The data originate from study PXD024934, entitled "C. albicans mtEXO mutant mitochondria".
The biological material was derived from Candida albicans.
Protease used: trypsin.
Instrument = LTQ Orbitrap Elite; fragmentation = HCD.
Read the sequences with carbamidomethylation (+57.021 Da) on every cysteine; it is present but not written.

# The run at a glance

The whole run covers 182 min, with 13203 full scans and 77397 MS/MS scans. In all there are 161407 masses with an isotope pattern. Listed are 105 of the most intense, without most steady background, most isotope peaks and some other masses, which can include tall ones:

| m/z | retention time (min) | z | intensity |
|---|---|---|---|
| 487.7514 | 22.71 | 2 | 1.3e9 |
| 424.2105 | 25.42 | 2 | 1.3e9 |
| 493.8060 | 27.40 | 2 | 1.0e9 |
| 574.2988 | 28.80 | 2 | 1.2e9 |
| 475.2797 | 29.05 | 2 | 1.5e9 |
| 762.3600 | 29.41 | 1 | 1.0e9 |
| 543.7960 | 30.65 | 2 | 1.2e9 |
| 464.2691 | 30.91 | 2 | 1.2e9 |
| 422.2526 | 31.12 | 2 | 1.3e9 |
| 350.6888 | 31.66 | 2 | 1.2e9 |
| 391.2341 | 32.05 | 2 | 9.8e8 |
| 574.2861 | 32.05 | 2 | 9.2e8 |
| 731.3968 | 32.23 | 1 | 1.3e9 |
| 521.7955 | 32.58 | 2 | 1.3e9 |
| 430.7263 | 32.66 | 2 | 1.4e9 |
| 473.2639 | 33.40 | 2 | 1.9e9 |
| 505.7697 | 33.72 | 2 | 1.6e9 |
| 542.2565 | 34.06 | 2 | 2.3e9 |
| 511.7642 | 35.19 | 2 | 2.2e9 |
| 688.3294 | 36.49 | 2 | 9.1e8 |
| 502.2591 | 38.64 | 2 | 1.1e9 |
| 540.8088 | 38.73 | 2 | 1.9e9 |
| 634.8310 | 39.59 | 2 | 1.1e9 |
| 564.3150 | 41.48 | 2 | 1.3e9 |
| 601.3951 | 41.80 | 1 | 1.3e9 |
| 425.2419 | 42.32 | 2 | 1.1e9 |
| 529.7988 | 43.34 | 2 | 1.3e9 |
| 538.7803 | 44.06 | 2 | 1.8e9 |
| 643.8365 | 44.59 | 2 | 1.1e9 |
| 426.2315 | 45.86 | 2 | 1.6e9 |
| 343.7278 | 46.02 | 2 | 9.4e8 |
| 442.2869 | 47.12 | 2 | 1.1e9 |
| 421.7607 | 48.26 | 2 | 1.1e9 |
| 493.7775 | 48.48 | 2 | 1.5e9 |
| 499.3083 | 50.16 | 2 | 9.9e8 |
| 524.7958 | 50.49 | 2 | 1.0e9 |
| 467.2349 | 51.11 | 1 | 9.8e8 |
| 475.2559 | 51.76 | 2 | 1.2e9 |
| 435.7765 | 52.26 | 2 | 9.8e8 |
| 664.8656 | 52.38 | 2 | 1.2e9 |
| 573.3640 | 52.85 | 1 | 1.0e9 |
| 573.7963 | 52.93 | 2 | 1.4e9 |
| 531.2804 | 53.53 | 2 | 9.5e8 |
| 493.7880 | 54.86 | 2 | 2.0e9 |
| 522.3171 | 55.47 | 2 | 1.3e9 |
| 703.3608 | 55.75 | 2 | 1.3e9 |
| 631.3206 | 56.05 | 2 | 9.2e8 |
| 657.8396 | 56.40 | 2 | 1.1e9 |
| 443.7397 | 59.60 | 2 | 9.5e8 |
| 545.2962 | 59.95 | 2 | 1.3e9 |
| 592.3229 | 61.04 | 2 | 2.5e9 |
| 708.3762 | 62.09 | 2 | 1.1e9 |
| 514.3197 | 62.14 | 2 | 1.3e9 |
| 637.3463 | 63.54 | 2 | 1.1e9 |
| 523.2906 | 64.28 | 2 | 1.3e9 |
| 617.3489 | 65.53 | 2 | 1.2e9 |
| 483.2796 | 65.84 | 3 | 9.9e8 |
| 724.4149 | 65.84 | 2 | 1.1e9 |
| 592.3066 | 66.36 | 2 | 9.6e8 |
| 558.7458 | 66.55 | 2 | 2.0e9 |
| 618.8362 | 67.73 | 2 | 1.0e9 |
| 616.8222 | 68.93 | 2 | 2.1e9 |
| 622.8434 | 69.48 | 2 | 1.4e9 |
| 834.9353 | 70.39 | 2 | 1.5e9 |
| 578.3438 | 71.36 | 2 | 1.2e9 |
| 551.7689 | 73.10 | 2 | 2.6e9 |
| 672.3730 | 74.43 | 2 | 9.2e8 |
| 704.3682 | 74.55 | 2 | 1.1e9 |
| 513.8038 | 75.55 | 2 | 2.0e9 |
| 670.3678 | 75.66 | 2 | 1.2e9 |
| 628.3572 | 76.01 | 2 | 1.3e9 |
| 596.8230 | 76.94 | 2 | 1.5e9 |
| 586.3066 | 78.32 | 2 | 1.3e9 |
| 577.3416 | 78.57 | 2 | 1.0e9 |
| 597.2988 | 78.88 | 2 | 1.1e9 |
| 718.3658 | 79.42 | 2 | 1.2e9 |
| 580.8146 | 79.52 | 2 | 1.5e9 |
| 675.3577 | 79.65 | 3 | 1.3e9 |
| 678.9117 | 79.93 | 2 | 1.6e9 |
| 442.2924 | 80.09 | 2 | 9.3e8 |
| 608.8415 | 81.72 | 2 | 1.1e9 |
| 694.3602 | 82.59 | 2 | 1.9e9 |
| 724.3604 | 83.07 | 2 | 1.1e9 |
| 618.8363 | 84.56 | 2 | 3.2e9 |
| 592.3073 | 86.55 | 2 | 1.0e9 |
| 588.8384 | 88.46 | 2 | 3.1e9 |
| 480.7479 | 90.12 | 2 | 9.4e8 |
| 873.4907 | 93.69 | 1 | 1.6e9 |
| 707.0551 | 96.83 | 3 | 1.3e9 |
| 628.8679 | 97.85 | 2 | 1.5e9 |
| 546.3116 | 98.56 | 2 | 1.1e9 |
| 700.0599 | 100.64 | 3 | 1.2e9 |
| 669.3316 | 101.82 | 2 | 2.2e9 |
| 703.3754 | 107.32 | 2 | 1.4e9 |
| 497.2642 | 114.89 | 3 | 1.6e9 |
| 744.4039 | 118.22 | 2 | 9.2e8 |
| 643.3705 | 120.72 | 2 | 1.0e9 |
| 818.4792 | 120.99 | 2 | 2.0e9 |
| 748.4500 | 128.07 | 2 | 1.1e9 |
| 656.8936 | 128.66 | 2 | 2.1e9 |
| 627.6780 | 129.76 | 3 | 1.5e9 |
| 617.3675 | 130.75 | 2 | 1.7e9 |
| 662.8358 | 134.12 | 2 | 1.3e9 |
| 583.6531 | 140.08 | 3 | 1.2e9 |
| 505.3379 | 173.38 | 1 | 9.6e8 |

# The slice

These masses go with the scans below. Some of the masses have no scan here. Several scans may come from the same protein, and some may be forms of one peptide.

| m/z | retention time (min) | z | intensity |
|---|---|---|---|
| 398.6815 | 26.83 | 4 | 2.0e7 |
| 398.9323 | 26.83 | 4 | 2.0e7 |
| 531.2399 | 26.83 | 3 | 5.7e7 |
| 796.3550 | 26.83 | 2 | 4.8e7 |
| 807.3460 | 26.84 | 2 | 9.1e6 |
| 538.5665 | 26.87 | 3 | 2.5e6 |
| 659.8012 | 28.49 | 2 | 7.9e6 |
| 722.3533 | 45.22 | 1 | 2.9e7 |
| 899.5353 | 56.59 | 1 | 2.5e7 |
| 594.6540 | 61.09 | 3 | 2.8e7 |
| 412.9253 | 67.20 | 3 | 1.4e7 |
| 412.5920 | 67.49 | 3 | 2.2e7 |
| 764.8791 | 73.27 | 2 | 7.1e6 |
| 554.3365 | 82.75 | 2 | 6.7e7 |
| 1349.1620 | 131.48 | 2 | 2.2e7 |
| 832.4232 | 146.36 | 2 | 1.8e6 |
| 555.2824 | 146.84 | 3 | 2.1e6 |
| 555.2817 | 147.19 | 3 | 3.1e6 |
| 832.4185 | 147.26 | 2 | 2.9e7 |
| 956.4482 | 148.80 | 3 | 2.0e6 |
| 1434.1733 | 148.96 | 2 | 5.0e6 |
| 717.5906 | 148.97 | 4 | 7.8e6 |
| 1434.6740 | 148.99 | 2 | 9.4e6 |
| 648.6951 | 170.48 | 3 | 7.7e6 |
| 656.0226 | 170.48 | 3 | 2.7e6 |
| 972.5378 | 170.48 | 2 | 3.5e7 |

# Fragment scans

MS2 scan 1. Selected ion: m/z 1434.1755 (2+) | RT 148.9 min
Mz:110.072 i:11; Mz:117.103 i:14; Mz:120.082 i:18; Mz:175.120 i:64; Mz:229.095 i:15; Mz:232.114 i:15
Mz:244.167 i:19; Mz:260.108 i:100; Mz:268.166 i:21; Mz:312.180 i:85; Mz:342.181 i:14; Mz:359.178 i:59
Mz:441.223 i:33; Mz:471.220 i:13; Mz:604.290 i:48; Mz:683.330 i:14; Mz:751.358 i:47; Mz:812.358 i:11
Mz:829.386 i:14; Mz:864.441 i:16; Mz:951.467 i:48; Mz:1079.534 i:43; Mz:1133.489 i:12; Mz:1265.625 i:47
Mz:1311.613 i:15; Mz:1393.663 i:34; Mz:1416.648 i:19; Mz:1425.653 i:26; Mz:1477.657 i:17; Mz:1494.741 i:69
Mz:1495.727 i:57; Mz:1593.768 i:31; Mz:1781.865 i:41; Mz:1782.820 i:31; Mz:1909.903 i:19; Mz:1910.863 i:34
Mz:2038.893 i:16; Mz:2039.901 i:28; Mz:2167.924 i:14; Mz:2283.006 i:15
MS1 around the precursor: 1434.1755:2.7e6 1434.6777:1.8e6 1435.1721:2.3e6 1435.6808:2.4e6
Hits:
  VCVLNNEEQGMVTQWQSLFYEHR [firm]
Source protein: Acetolactate synthase (ILV2, A0A1D8PJF9)
Identified fragments:
mz,ion
110.072,imm(H)
120.082,imm(F)
175.120,y1
229.095,internal-NN
232.114,a2
260.108,b2
312.180,y2
342.181,internal-LNN
359.178,b3
441.223,y3
471.220,internal-LNNE
604.290,y4
683.330,b6-NH3
751.358,y5
812.358,b7-NH3
829.386,b7
864.441,y6
951.467,y7
1079.534,y8
1265.625,y9
1393.663,y10
1425.653,prec-NH3++
1494.741,y11
1593.768,y12
1781.865,y14
1909.903,y15

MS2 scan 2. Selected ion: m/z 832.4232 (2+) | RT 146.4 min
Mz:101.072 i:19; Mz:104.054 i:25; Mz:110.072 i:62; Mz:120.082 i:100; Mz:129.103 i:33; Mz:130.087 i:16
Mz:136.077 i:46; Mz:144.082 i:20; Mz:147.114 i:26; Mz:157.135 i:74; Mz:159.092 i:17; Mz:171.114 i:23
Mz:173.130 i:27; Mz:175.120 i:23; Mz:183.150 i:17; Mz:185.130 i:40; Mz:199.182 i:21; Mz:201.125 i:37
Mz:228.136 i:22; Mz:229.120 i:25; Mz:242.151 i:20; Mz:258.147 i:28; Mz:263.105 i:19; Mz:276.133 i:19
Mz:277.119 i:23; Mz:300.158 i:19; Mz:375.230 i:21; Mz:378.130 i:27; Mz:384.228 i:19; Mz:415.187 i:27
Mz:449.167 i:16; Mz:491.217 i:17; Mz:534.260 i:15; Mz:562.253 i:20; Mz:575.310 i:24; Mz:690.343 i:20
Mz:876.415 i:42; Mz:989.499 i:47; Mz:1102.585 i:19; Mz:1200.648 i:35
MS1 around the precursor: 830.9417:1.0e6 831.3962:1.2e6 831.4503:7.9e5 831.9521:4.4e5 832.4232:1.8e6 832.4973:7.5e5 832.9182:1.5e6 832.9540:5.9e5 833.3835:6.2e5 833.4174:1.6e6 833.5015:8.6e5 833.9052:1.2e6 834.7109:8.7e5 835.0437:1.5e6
Hits:
  ALDDFILWDAEVEK [good]
Source protein: Acetolactate synthase (ILV2, A0A1D8PJF9)
Identified fragments:
mz,ion
120.082,imm(F)
129.103,y1-H2O
130.087,y1-NH3
147.114,y1
157.135,a2
159.092,imm(W)
185.130,b2
201.125,internal-LD-CO
229.120,internal-LD
258.147,y2-H2O
263.105,internal-DF
300.158,b3
375.230,y3
378.130,internal-DDF
415.187,b4
491.217,internal-LDDF
534.260,a5
562.253,b5
575.310,y5
690.343,y6
876.415,y7
989.499,y8
1102.585,y9

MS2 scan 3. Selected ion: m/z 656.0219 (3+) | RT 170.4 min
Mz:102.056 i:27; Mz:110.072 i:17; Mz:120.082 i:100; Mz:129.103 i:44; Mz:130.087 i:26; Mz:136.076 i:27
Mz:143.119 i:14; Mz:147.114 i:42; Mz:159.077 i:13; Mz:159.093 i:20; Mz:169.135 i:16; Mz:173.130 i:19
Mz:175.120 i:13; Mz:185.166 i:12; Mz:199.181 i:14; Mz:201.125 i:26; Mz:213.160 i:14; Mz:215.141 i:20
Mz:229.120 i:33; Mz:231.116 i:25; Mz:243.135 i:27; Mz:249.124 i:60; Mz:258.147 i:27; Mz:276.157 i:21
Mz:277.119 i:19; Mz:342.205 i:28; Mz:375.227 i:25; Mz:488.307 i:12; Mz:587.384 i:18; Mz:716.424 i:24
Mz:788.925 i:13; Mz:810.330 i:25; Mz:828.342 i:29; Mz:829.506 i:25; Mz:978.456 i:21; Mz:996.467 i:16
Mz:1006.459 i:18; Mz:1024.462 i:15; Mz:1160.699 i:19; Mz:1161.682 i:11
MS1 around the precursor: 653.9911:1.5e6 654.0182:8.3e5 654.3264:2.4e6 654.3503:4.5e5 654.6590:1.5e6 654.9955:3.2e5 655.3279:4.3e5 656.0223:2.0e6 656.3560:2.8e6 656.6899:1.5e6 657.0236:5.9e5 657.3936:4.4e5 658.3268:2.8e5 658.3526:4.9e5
Hits:
  EFLDATEPVLLEVIVEK with a sodium ion in place of a proton (+21.982 Da) (unlocalised) [good]
Source protein: Acetolactate synthase (ILV2, A0A1D8PJF9)
Identified fragments:
mz,ion
102.056,a1
120.082,imm(F)
129.103,y1-H2O
130.087,y1-NH3
147.114,y1
185.166,internal-VL-CO
201.125,internal-LD-CO
213.160,internal-VL
215.141,internal-LE-CO
229.120,internal-LD
243.135,internal-LE
249.124,a2
258.147,y2-H2O
276.157,y2
277.119,b2
342.205,internal-LEV
375.227,y3
488.307,y4
587.384,y5
716.424,y6
788.925,y14++
810.330,b7-H2O
828.342,b7
829.506,y7
996.467,a9
1006.459,b9-H2O
1024.462,b9

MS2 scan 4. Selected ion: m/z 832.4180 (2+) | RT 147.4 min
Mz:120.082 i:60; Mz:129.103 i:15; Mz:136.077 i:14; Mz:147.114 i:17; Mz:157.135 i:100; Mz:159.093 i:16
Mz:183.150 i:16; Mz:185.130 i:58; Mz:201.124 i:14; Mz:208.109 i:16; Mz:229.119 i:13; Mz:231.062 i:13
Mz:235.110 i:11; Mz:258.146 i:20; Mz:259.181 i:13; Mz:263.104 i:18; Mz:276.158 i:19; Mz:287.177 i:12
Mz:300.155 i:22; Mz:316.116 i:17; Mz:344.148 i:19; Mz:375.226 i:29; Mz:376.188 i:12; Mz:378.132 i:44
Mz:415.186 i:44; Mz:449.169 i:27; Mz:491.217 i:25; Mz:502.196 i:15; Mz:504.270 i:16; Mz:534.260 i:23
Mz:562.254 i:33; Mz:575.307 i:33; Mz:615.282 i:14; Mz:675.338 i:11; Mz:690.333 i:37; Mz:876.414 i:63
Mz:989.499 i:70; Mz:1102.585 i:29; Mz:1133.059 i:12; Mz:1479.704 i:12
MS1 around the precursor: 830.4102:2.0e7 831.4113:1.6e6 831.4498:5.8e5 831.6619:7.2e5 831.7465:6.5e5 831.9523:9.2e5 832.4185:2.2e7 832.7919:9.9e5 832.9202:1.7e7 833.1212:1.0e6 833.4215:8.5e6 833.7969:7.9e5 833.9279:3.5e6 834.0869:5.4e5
Same precursor as scan 2. The peaks in common include scan 2's b5, y1, y3, y5, y6, y7, y8 and y9.
Hits:
  ALDDFILWDAEVEK [firm]
Source protein: Acetolactate synthase (ILV2, A0A1D8PJF9)
Identified fragments:
mz,ion
120.082,imm(F)
129.103,y1-H2O
147.114,y1
157.135,a2
159.093,imm(W)
185.130,b2
201.124,internal-LD-CO
229.119,internal-LD
231.062,internal-DD
235.110,internal-DF-CO
258.146,y2-H2O
263.104,internal-DF
276.158,y2
300.155,b3
316.116,internal-DAE
344.148,internal-LDD
375.226,y3
376.188,internal-DFI
378.132,internal-DDF
415.186,b4
491.217,internal-LDDF
502.196,internal-WDAE
504.270,y4
534.260,a5
562.254,b5
575.307,y5
675.338,b6
690.333,y6
876.414,y7
989.499,y8
1102.585,y9
1479.704,y12

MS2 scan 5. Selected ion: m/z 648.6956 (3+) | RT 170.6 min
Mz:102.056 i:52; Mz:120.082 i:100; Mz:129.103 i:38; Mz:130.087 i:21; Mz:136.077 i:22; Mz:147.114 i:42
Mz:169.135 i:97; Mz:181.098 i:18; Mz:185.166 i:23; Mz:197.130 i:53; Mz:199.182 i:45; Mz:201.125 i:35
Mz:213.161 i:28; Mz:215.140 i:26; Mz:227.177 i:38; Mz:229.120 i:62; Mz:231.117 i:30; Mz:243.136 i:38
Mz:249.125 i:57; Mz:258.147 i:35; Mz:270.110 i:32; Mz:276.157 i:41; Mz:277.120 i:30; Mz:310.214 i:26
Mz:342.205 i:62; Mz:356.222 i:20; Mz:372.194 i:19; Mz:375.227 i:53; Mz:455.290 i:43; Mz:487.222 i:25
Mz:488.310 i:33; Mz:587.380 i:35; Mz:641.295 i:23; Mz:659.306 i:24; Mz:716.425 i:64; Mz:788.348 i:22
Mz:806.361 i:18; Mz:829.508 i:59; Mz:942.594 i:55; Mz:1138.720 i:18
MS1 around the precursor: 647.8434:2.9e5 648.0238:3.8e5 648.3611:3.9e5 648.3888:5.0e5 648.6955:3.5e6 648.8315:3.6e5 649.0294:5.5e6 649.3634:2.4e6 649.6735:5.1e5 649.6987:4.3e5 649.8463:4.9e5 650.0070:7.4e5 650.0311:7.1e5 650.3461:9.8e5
Compared with scan 3, this peptide measures about 21.98 Da lighter. Shared peaks include that scan's b2, y1, y2, y3, y4, y5, y6 and y7. Moved by the same mass: that scan's b7 to 806.361.
Hits:
  EFLDATEPVLLEVIVEK [firm]
Source protein: Acetolactate synthase (ILV2, A0A1D8PJF9)
Identified fragments:
mz,ion
102.056,a1
120.082,imm(F)
129.103,y1-H2O
130.087,y1-NH3
147.114,y1
169.135,internal-PV-CO
185.166,internal-VL-CO
197.130,internal-PV
199.182,internal-LL-CO
201.125,internal-LD-CO
213.161,internal-VL
215.140,internal-LE-CO
227.177,internal-LL
229.120,internal-LD
243.136,internal-LE
249.125,a2
258.147,y2-H2O
276.157,y2
277.120,b2
310.214,internal-PVL
342.205,internal-LEV
356.222,internal-LLE
372.194,b3-H2O
375.227,y3
455.290,internal-VLLE
487.222,b4-H2O
488.310,y4
587.380,y5
659.306,b6-H2O
716.425,y6
788.348,b7-H2O
806.361,b7
829.508,y7
942.594,y8
1138.720,y10

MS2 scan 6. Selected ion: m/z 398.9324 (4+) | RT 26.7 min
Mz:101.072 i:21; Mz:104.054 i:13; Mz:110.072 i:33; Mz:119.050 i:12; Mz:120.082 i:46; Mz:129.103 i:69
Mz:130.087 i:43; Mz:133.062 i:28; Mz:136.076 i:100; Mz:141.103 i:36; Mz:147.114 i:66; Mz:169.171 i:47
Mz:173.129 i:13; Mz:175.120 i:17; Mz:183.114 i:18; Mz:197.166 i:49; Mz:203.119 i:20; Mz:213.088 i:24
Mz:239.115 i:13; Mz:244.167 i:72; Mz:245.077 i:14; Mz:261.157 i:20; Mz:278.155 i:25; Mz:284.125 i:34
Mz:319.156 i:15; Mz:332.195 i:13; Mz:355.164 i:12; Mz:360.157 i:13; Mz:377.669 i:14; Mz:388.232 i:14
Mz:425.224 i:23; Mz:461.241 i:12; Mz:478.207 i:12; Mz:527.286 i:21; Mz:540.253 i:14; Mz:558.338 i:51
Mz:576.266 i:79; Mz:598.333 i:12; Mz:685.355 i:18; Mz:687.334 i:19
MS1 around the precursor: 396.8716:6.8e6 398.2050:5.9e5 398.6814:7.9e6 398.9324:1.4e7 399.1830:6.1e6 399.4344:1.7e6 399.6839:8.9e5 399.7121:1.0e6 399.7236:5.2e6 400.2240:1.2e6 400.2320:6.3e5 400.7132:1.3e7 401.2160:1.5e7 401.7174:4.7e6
Hits:
  YSHTHQSNPDFMK at M+1 [firm]
Source protein: Acetolactate synthase (ILV2, A0A1D8PJF9)
Identified fragments:
mz,ion
101.072,imm(Q)
104.054,imm(M)
110.072,imm(H)
120.082,imm(F)
129.103,y1-H2O
130.087,y1-NH3
136.076,imm(Y)
147.114,y1
278.155,y2
319.156,y5++
360.157,internal-PDF
377.669,b6++
425.224,y3
478.207,b8++
540.253,y4

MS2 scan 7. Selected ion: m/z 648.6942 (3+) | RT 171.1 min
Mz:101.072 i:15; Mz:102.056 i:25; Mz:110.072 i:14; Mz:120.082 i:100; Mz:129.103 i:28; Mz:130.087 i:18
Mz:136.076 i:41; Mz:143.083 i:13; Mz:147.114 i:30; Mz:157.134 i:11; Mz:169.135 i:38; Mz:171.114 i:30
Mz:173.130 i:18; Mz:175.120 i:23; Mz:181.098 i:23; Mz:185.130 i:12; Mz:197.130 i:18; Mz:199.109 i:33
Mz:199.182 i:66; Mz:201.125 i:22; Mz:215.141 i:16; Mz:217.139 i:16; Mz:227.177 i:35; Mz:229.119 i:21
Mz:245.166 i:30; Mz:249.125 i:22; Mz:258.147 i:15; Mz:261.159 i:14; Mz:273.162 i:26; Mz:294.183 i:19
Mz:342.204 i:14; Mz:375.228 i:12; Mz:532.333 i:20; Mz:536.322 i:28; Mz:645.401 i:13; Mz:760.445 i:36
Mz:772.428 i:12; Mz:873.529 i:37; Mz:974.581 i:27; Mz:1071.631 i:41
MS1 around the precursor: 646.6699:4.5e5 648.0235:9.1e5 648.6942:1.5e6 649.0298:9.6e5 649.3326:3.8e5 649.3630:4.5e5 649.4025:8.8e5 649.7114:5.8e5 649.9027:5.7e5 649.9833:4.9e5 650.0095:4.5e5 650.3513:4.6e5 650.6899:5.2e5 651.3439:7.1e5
Hits:
  EFLDATEPVLLEVIVEK [tentative]
Source protein: Acetolactate synthase (ILV2, A0A1D8PJF9), if the peptide is right
Identified fragments:
mz,ion
102.056,a1
120.082,imm(F)
129.103,y1-H2O
130.087,y1-NH3
147.114,y1
249.125,a2
258.147,y2-H2O
342.204,internal-LEV
375.228,y3

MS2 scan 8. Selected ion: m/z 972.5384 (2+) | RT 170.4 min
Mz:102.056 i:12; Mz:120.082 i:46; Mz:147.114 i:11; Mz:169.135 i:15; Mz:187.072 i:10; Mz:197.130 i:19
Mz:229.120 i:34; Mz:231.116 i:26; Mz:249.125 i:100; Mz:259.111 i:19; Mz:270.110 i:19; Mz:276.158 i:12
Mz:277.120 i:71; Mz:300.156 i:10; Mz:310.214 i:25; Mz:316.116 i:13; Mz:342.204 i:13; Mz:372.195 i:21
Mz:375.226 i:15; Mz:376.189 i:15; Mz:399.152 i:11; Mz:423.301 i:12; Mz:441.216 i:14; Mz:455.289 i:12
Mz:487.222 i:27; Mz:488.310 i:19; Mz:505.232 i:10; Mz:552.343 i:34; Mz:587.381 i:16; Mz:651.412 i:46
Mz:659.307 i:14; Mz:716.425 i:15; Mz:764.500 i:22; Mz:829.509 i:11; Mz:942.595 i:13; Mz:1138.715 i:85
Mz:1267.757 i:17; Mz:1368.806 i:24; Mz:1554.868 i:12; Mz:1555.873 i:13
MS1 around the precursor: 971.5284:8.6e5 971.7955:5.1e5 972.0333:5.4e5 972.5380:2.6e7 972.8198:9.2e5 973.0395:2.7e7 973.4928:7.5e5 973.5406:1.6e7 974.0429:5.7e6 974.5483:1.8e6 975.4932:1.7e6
The same neutral mass as scan 5, at another charge and at about the same time. The peaks in common include scan 5's y2, y3, y4, y5, y6, y7, y8 and y10.
Hits:
  EFLDATEPVLLEVIVEK [firm]
Source protein: Acetolactate synthase (ILV2, A0A1D8PJF9)
Identified fragments:
mz,ion
102.056,a1
120.082,imm(F)
147.114,y1
169.135,internal-PV-CO
187.072,internal-DA
197.130,internal-PV
229.120,internal-LD
249.125,a2
259.111,b2-H2O
276.158,y2
277.120,b2
300.156,internal-LDA
310.214,internal-PVL
342.204,internal-LEV
372.195,b3-H2O
375.226,y3
376.189,internal-FLD
423.301,internal-PVLL
455.289,internal-VLLE
487.222,b4-H2O
488.310,y4
505.232,b4
552.343,internal-PVLLE
587.381,y5
651.412,internal-PVLLEV
659.307,b6-H2O
716.425,y6
829.509,y7
942.595,y8
1138.715,y10
1267.757,y11
1368.806,y12
1554.868,y14
1555.873,y14 iso1

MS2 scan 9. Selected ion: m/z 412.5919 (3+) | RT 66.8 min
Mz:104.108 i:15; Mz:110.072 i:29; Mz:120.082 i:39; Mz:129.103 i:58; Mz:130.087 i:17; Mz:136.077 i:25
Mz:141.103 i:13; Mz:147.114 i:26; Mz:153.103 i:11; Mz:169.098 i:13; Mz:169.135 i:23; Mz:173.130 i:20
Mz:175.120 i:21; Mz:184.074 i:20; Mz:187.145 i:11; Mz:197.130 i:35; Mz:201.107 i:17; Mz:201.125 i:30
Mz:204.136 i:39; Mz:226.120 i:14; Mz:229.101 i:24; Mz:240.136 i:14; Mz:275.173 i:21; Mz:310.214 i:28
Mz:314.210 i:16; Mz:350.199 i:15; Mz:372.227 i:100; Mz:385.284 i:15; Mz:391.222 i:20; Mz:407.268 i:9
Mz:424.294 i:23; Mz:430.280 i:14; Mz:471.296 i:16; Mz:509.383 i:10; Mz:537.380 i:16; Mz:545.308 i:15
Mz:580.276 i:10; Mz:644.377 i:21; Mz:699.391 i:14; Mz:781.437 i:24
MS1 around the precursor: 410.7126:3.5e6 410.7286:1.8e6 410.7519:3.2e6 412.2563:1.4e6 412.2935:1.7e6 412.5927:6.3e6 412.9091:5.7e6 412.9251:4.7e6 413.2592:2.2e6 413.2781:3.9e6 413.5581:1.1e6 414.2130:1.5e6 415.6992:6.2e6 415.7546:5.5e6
Hits:
  KVPVLPMVPAGK [firm]
Source protein: Acetolactate synthase (ILV2, A0A1D8PJF9)
Identified fragments:
mz,ion
129.103,y1-H2O
130.087,y1-NH3
147.114,y1
204.136,y2
226.120,internal-PAG
275.173,y3
310.214,internal-PVL
350.199,y7++
372.227,y4
407.268,b4-NH3
424.294,b4
471.296,y5
509.383,a5
537.380,b5
699.391,y7
Likely interfering peptide: VGSLVHVDAALR, charge 3, m/z 412.91; its peaks: y1 175.120, y4 430.280, y5 545.308, y6 644.377, y7 781.437

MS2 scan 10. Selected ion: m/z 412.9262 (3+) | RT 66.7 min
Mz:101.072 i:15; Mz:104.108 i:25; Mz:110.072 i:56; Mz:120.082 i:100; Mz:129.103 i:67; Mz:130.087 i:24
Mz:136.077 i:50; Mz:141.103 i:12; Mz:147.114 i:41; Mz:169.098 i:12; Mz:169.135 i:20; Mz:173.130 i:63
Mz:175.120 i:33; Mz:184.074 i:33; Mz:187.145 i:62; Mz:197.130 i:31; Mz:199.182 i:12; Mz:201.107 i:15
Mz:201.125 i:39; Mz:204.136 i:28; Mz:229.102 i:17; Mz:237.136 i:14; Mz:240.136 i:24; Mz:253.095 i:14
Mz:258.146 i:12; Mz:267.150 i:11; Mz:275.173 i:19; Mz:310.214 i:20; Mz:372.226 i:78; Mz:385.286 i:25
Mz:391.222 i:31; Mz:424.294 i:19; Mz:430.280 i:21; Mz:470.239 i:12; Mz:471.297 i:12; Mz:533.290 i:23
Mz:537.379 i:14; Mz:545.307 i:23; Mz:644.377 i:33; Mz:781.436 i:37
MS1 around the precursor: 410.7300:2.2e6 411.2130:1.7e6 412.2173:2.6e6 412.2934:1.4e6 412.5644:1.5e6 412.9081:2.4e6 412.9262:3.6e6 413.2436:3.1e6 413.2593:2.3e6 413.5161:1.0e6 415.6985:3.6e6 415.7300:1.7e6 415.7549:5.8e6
Hits:
  KVPVLPMVPAGK at M+1 [firm]
Source protein: Acetolactate synthase (ILV2, A0A1D8PJF9)
Identified fragments:
mz,ion
129.103,y1-H2O
130.087,y1-NH3
147.114,y1
204.136,y2
258.146,y3-NH3
275.173,y3
310.214,internal-PVL
372.226,y4
424.294,b4
471.297,y5
537.379,b5

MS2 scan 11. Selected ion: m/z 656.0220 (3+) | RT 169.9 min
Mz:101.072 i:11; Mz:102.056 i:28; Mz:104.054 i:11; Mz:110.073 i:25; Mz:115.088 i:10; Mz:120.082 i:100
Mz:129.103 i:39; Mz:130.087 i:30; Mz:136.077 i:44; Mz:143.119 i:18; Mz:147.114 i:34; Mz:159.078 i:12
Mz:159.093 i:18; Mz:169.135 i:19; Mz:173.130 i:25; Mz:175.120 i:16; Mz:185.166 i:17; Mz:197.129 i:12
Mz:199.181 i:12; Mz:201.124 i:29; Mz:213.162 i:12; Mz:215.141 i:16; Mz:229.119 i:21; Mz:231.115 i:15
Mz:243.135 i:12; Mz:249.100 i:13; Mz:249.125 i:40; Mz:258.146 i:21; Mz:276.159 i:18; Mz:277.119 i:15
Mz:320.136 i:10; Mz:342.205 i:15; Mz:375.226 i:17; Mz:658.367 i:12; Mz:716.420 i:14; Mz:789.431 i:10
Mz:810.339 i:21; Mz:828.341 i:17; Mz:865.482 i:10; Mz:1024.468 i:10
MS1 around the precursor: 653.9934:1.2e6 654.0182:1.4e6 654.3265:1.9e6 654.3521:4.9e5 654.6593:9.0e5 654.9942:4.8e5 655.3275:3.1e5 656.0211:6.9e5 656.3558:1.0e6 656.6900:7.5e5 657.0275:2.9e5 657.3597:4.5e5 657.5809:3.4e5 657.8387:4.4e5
Hits:
  EFLDATEPVLLEVIVEK with a sodium ion in place of a proton (+21.982 Da); the site is not settled [tentative]
Source protein: Acetolactate synthase (ILV2, A0A1D8PJF9), if the peptide is right
Identified fragments:
mz,ion
102.056,a1
120.082,imm(F)
129.103,y1-H2O
130.087,y1-NH3
147.114,y1
169.135,internal-PV-CO
185.166,internal-VL-CO
197.129,internal-PV
201.124,internal-LD-CO
213.162,internal-VL
215.141,internal-LE-CO
229.119,internal-LD
243.135,internal-LE
249.125,a2
258.146,y2-H2O
276.159,y2
277.119,b2
342.205,internal-LEV
375.226,y3
716.420,y6
810.339,b7-H2O
828.341,b7
1024.468,b9

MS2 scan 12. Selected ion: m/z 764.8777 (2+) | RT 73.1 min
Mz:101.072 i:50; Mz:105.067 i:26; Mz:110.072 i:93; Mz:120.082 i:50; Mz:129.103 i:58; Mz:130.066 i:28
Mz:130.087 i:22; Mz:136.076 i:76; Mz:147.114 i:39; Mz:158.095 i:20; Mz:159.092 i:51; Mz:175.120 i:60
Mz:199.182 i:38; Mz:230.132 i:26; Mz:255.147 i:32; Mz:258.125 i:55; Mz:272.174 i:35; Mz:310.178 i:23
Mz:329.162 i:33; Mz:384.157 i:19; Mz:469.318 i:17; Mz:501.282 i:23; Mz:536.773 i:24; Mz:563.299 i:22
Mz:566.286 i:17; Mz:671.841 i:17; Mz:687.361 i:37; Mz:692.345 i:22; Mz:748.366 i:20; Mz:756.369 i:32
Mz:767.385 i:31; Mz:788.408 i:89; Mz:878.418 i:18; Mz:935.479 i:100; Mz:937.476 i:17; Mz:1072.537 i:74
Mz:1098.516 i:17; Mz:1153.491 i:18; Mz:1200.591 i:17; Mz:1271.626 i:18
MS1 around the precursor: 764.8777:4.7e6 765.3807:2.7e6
Hits:
  WAAQHFTWTQPR [firm]
Source protein: Acetolactate synthase (ILV2, A0A1D8PJF9)
Identified fragments:
mz,ion
101.072,imm(Q)
110.072,imm(H)
120.082,imm(F)
158.095,y1-NH3
159.092,imm(W)
175.120,y1
230.132,a2
255.147,y2-NH3
258.125,b2
272.174,y2
329.162,b3
501.282,y4
536.773,y8++
671.841,y11++
687.361,y5
756.369,prec-NH3++
788.408,y6
935.479,y7
1072.537,y8
1200.591,y9
1271.626,y10

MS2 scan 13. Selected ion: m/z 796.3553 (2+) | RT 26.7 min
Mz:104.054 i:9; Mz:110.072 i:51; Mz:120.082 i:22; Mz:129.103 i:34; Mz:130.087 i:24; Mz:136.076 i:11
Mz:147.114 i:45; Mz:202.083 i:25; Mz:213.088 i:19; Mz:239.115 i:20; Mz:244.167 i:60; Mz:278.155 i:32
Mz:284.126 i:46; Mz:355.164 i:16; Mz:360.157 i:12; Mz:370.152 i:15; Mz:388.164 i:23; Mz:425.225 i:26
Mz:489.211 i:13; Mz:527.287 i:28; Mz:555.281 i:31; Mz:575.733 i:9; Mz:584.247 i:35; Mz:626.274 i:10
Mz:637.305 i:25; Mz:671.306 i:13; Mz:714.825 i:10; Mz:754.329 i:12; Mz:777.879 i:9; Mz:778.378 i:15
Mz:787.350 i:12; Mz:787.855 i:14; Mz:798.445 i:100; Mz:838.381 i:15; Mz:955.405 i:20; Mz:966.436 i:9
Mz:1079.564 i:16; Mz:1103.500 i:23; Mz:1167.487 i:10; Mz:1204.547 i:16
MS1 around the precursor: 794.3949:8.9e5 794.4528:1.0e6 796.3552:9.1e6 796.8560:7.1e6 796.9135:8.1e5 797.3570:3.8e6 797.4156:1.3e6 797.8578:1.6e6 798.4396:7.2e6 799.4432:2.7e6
Hits:
  YSHTHQSNPDFMK [firm]
Source protein: Acetolactate synthase (ILV2, A0A1D8PJF9)
Identified fragments:
mz,ion
104.054,imm(M)
110.072,imm(H)
120.082,imm(F)
129.103,y1-H2O
130.087,y1-NH3
136.076,imm(Y)
147.114,y1
202.083,internal-SN
213.088,internal-PD
239.115,internal-HT
278.155,y2
360.157,internal-PDF
370.152,b3-H2O
388.164,b3
425.225,y3
489.211,b4
575.733,b10-NH3++
584.247,b10++
626.274,b5
637.305,y5
671.306,y11++
714.825,y12++
754.329,b6
787.350,prec-H2O++
787.855,prec-H2O++ iso1
838.381,y7
955.405,b8
966.436,y8
1103.500,y9
1167.487,b10
1204.547,y10

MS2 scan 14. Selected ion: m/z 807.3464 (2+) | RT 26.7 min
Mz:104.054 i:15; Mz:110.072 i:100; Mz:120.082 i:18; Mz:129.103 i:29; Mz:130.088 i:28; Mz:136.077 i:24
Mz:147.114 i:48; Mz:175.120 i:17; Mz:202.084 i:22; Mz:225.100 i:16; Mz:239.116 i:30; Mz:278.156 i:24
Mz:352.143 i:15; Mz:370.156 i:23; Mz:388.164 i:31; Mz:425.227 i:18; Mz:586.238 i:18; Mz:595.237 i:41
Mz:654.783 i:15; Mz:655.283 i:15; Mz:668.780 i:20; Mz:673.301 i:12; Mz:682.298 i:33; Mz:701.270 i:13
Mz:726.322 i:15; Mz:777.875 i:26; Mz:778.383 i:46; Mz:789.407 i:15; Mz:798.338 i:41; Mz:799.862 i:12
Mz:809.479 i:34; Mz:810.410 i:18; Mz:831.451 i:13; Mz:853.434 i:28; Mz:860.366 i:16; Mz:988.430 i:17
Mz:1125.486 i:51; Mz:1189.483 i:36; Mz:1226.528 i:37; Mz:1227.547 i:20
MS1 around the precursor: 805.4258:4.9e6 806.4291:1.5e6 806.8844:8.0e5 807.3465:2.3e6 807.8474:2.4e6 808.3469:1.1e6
Relative to scan 13, the neutral mass is about 21.98 Da heavier. The peaks in common include that scan's b3, y1, y2 and y3. Moved by the same mass, divided by the ion's charge: that scan's b10 to 1189.483, b10++ to 595.237, y7 to 860.366, y8 to 988.430, y9 to 1125.486.
Hits:
  YSHTHQSNPDFMK, carrying a sodium ion in place of a proton (+21.982 Da) at an undetermined site [good]
Source protein: Acetolactate synthase (ILV2, A0A1D8PJF9)
Identified fragments:
mz,ion
104.054,imm(M)
110.072,imm(H)
120.082,imm(F)
129.103,y1-H2O
130.088,y1-NH3
136.077,imm(Y)
147.114,y1
202.084,internal-SN
225.100,internal-SH
239.116,internal-HT
278.156,y2
370.156,b3-H2O
388.164,b3
425.227,y3
586.238,b10-H2O++
595.237,b10++
668.780,b11++
673.301,y11-H2O++
682.298,y11++
798.338,prec-H2O++
860.366,y7
988.430,y8
1125.486,y9
1189.483,b10
1226.528,y10

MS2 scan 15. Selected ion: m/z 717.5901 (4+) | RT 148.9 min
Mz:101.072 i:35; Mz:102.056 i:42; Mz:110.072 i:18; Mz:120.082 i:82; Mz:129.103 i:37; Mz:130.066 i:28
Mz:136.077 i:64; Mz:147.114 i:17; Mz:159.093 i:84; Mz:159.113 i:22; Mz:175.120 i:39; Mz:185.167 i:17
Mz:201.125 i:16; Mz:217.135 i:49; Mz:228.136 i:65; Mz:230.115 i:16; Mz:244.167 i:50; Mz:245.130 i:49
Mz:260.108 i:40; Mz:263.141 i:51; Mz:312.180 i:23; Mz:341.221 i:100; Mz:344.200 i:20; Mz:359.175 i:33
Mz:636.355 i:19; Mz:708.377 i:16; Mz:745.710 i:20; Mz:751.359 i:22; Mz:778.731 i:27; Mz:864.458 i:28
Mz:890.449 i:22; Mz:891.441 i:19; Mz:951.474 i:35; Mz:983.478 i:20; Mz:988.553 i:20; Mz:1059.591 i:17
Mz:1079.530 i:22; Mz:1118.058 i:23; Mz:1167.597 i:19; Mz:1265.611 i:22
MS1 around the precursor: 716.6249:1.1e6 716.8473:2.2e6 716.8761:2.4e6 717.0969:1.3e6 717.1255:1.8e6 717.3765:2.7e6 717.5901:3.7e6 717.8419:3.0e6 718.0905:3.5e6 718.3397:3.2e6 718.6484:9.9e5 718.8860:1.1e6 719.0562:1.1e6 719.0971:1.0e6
Same neutral mass as scan 1, in a different charge state and at about the same time. Recurring here: that scan's b2, b3, y1, y2, y5, y7, y8 and y9.
Hits:
  VCVLNNEEQGMVTQWQSLFYEHR [good]
Source protein: Acetolactate synthase (ILV2, A0A1D8PJF9)
Identified fragments:
mz,ion
101.072,imm(Q)
102.056,imm(E)
110.072,imm(H)
120.082,imm(F)
136.077,imm(Y)
159.093,imm(W)
175.120,y1
260.108,b2
312.180,y2
359.175,b3
751.359,y5
891.441,y14++
951.474,y7
1079.530,y8
1265.611,y9

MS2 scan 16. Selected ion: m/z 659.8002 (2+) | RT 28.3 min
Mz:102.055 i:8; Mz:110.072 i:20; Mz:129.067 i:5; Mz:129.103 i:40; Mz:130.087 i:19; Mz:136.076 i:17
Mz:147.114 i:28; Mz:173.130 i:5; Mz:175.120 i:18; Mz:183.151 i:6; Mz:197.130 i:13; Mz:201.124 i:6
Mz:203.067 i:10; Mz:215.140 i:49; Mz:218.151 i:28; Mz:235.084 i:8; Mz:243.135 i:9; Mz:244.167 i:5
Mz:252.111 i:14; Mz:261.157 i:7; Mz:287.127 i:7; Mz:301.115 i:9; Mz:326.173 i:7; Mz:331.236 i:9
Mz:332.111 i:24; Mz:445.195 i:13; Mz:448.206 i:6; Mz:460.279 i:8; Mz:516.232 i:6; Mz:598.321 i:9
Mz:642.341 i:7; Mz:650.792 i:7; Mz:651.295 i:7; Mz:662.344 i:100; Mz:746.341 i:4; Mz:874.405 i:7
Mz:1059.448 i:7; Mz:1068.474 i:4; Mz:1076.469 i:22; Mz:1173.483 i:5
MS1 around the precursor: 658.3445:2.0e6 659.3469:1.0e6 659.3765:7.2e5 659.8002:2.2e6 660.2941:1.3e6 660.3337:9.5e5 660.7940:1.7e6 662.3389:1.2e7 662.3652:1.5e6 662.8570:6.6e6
Hits: unknown

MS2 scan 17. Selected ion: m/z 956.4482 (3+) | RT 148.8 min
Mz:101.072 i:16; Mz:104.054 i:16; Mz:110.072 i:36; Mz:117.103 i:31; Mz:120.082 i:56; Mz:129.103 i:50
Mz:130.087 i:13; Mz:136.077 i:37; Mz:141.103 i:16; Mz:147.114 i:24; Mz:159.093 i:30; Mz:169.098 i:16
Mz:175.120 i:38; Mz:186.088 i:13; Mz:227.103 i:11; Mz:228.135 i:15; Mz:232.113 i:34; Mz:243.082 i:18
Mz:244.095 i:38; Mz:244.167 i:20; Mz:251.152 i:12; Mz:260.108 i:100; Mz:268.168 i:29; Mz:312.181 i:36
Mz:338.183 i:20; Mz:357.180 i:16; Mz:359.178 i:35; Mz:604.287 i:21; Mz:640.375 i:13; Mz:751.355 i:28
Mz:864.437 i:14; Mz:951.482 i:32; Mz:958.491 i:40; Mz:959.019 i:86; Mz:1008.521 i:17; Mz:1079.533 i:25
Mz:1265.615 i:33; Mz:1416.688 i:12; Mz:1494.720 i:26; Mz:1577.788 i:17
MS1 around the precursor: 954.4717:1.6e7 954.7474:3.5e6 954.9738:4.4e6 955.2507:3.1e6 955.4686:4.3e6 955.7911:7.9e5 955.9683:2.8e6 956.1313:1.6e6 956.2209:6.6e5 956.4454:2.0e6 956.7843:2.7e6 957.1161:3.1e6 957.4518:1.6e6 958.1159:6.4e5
Same neutral mass as scan 15, in a different charge state and at about the same time. Recurring here: scan 15's b2, b3, y1, y2, y5, y7, y8 and y9.
Hits:
  VCVLNNEEQGMVTQWQSLFYEHR [firm]
Source protein: Acetolactate synthase (ILV2, A0A1D8PJF9)
Identified fragments:
mz,ion
101.072,imm(Q)
104.054,imm(M)
110.072,imm(H)
120.082,imm(F)
136.077,imm(Y)
159.093,imm(W)
175.120,y1
186.088,internal-QG
228.135,internal-LN
232.113,a2
244.095,internal-NE
260.108,b2
312.181,y2
359.178,b3
604.287,y4
751.355,y5
864.437,y6
951.482,y7
1079.533,y8
1265.615,y9
1494.720,y11

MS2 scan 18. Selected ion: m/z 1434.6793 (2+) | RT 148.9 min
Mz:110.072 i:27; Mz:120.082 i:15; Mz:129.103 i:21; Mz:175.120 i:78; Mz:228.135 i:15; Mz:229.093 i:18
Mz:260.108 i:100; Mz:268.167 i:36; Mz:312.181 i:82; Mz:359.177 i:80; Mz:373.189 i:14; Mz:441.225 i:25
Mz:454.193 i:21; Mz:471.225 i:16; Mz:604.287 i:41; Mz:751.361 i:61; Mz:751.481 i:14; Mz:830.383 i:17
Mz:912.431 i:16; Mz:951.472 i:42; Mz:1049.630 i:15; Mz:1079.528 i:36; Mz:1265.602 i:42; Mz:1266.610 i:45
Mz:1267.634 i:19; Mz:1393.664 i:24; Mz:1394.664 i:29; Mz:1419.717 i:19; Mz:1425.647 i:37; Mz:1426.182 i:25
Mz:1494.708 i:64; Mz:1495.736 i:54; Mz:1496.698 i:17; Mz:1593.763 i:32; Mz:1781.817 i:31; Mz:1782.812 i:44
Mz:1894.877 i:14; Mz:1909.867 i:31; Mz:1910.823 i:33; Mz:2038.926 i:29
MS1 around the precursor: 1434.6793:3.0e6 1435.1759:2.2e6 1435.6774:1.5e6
Hits:
  VCVLNNEEQGMVTQWQSLFYEHR at M+1 [good]
Source protein: Acetolactate synthase (ILV2, A0A1D8PJF9)
Identified fragments:
mz,ion
110.072,imm(H)
120.082,imm(F)
175.120,y1
228.135,internal-LN
229.093,internal-NN
260.108,b2
312.181,y2
359.177,b3
373.189,internal-CVL
441.225,y3
604.287,y4
751.361,y5
951.472,y7
1079.528,y8
1265.602,y9
1266.610,y9 iso1
1393.664,y10
1394.664,y10 iso1
1425.647,prec-NH3++
1494.708,y11
1593.763,y12
1781.817,y14
1782.812,y14 iso1
1909.867,y15
2038.926,y16

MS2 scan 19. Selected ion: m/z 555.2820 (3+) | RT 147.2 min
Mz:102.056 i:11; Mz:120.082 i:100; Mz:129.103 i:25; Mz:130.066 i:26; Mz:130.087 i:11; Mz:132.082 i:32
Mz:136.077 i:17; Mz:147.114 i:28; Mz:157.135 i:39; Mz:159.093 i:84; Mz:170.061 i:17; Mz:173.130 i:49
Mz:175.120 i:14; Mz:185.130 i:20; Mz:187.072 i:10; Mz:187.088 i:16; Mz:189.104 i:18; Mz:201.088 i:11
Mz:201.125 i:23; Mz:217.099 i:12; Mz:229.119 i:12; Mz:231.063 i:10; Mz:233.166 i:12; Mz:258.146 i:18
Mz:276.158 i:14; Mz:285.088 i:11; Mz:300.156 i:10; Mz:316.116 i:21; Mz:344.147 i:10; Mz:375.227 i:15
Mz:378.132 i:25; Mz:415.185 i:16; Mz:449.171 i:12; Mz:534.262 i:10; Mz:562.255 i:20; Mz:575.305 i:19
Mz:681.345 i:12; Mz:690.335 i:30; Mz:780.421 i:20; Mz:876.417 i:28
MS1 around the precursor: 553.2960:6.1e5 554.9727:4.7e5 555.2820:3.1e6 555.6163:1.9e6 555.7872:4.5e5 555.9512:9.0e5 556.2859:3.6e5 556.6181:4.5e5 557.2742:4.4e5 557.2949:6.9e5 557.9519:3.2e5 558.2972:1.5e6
The same neutral mass as scan 4, in a different charge state and at about the same time. The peaks in common include that scan's b4, b5, y1, y2, y3, y5, y6 and y7.
Hits:
  ALDDFILWDAEVEK [firm]
Source protein: Acetolactate synthase (ILV2, A0A1D8PJF9)
Identified fragments:
mz,ion
102.056,imm(E)
120.082,imm(F)
129.103,y1-H2O
130.087,y1-NH3
147.114,y1
157.135,a2
159.093,imm(W)
185.130,b2
187.072,internal-DA
201.088,internal-AE
201.125,internal-LD-CO
229.119,internal-LD
231.063,internal-DD
258.146,y2-H2O
276.158,y2
300.156,b3
316.116,internal-DAE
344.147,internal-LDD
375.227,y3
378.132,internal-DDF
415.185,b4
534.262,a5
562.255,b5
575.305,y5
690.335,y6
876.417,y7

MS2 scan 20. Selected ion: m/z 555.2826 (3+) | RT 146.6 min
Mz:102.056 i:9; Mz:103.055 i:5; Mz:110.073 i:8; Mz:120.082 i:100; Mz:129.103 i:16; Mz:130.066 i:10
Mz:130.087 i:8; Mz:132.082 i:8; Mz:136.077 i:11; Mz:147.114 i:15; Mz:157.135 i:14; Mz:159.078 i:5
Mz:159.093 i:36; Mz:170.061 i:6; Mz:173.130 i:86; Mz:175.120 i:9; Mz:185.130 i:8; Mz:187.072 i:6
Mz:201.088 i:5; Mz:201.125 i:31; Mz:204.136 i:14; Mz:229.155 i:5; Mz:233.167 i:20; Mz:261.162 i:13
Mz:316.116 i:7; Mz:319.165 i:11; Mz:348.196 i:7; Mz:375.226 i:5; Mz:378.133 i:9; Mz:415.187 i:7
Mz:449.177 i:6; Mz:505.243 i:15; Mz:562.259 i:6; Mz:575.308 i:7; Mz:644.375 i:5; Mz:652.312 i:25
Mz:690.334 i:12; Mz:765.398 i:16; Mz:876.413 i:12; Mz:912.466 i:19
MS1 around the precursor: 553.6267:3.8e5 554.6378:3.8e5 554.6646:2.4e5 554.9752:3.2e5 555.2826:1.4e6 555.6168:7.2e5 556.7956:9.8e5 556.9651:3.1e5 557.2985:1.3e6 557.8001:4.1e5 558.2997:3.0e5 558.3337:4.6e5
Same precursor as scan 19. Recurring here: scan 19's b2, b4, b5, y1, y3, y5, y6 and y7.
Hits:
  ALDDFILWDAEVEK [firm]
Source protein: Acetolactate synthase (ILV2, A0A1D8PJF9)
Identified fragments:
mz,ion
102.056,imm(E)
120.082,imm(F)
129.103,y1-H2O
130.087,y1-NH3
147.114,y1
157.135,a2
159.093,imm(W)
185.130,b2
316.116,internal-DAE
375.226,y3
378.133,internal-DDF
415.187,b4
562.259,b5
575.308,y5
690.334,y6
876.413,y7

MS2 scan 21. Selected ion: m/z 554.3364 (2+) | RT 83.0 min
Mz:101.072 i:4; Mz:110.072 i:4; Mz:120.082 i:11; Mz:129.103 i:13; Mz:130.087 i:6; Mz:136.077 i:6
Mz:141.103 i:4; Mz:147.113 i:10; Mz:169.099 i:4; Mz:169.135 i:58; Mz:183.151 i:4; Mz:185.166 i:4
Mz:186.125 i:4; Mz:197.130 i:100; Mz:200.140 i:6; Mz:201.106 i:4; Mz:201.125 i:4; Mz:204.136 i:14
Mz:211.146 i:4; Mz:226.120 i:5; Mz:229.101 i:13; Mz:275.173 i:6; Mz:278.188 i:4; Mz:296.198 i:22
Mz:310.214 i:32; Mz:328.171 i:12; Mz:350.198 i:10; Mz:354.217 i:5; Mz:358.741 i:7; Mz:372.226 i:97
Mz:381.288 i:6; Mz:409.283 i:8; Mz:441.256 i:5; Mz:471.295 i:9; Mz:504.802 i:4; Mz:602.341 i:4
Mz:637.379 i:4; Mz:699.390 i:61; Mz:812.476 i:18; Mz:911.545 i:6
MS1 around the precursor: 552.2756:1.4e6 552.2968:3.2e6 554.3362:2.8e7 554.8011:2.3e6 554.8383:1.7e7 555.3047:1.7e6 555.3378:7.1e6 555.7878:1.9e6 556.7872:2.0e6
Relative to scan 9, this peptide measures about 128.10 Da lighter. The peaks in common include scan 9's y1, y2, y3, y4, y5, y7 and y7++. Moved by the same mass: scan 9's b4 to 296.198 (b3 here), b5 to 409.283 (b4 here).
Hits:
  VPVLPMVPAGK [firm]
Source protein: Acetolactate synthase (ILV2, A0A1D8PJF9)
Identified fragments:
mz,ion
129.103,y1-H2O
130.087,y1-NH3
141.103,internal-PA-CO
147.113,y1
169.099,internal-PA
169.135,a2
183.151,internal-LP-CO
186.125,y2-H2O
197.130,b2
201.106,internal-PM-CO
204.136,y2
211.146,internal-LP
226.120,internal-PAG
229.101,internal-PM
275.173,y3
278.188,b3-H2O
296.198,b3
310.214,internal-PVL
328.171,internal-PMV
350.198,y7++
354.217,y4-H2O
372.226,y4
381.288,a4
409.283,b4
441.256,internal-VLPM
471.295,y5
504.802,y10++
602.341,y6
637.379,b6
699.390,y7
812.476,y8
911.545,y9

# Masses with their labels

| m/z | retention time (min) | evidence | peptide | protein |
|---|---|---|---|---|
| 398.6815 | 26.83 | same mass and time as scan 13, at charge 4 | YSHTHQSNPDFMK | ILV2 |
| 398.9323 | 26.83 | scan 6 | YSHTHQSNPDFMK at M+1 | ILV2 |
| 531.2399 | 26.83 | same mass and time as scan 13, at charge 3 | YSHTHQSNPDFMK | ILV2 |
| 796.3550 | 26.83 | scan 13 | YSHTHQSNPDFMK | ILV2 |
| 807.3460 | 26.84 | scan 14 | YSHTHQSNPDFMK, carrying a sodium ion in place of a proton (+21.982 Da) at an undetermined site | ILV2 |
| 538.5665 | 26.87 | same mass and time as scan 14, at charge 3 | YSHTHQSNPDFMK, carrying a sodium ion in place of a proton (+21.982 Da) at an undetermined site | ILV2 |
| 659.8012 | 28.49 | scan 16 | unknown | - |
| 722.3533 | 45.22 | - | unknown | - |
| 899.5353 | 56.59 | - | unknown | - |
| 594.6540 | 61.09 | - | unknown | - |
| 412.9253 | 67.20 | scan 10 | KVPVLPMVPAGK at M+1 | ILV2 |
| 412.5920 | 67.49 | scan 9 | KVPVLPMVPAGK | ILV2 |
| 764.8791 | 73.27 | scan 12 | WAAQHFTWTQPR | ILV2 |
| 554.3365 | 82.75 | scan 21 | VPVLPMVPAGK | ILV2 |
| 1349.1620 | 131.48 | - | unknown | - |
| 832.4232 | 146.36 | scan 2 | ALDDFILWDAEVEK | ILV2 |
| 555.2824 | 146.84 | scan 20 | ALDDFILWDAEVEK | ILV2 |
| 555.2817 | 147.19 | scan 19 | ALDDFILWDAEVEK | ILV2 |
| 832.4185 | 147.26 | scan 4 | ALDDFILWDAEVEK | ILV2 |
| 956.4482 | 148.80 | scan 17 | VCVLNNEEQGMVTQWQSLFYEHR | ILV2 |
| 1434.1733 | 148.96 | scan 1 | VCVLNNEEQGMVTQWQSLFYEHR | ILV2 |
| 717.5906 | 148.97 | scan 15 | VCVLNNEEQGMVTQWQSLFYEHR | ILV2 |
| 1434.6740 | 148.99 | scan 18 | VCVLNNEEQGMVTQWQSLFYEHR at M+1 | ILV2 |
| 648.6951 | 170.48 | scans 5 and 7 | EFLDATEPVLLEVIVEK | ILV2 |
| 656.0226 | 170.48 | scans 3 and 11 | EFLDATEPVLLEVIVEK with a sodium ion in place of a proton (+21.982 Da) (unlocalised) | ILV2 |
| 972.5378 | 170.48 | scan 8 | EFLDATEPVLLEVIVEK | ILV2 |

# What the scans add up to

- Scans 1, 2, 3, 4, 5, 6, 8, 9, 10, 12, 13, 14, 15, 17, 18, 19, 20 and 21: 7 peptides of Acetolactate synthase (ILV2, A0A1D8PJF9). These scans cover residues 499-510, 568-603 and 627-669 of its 683 residues. Scans 7 and 11 may belong here too.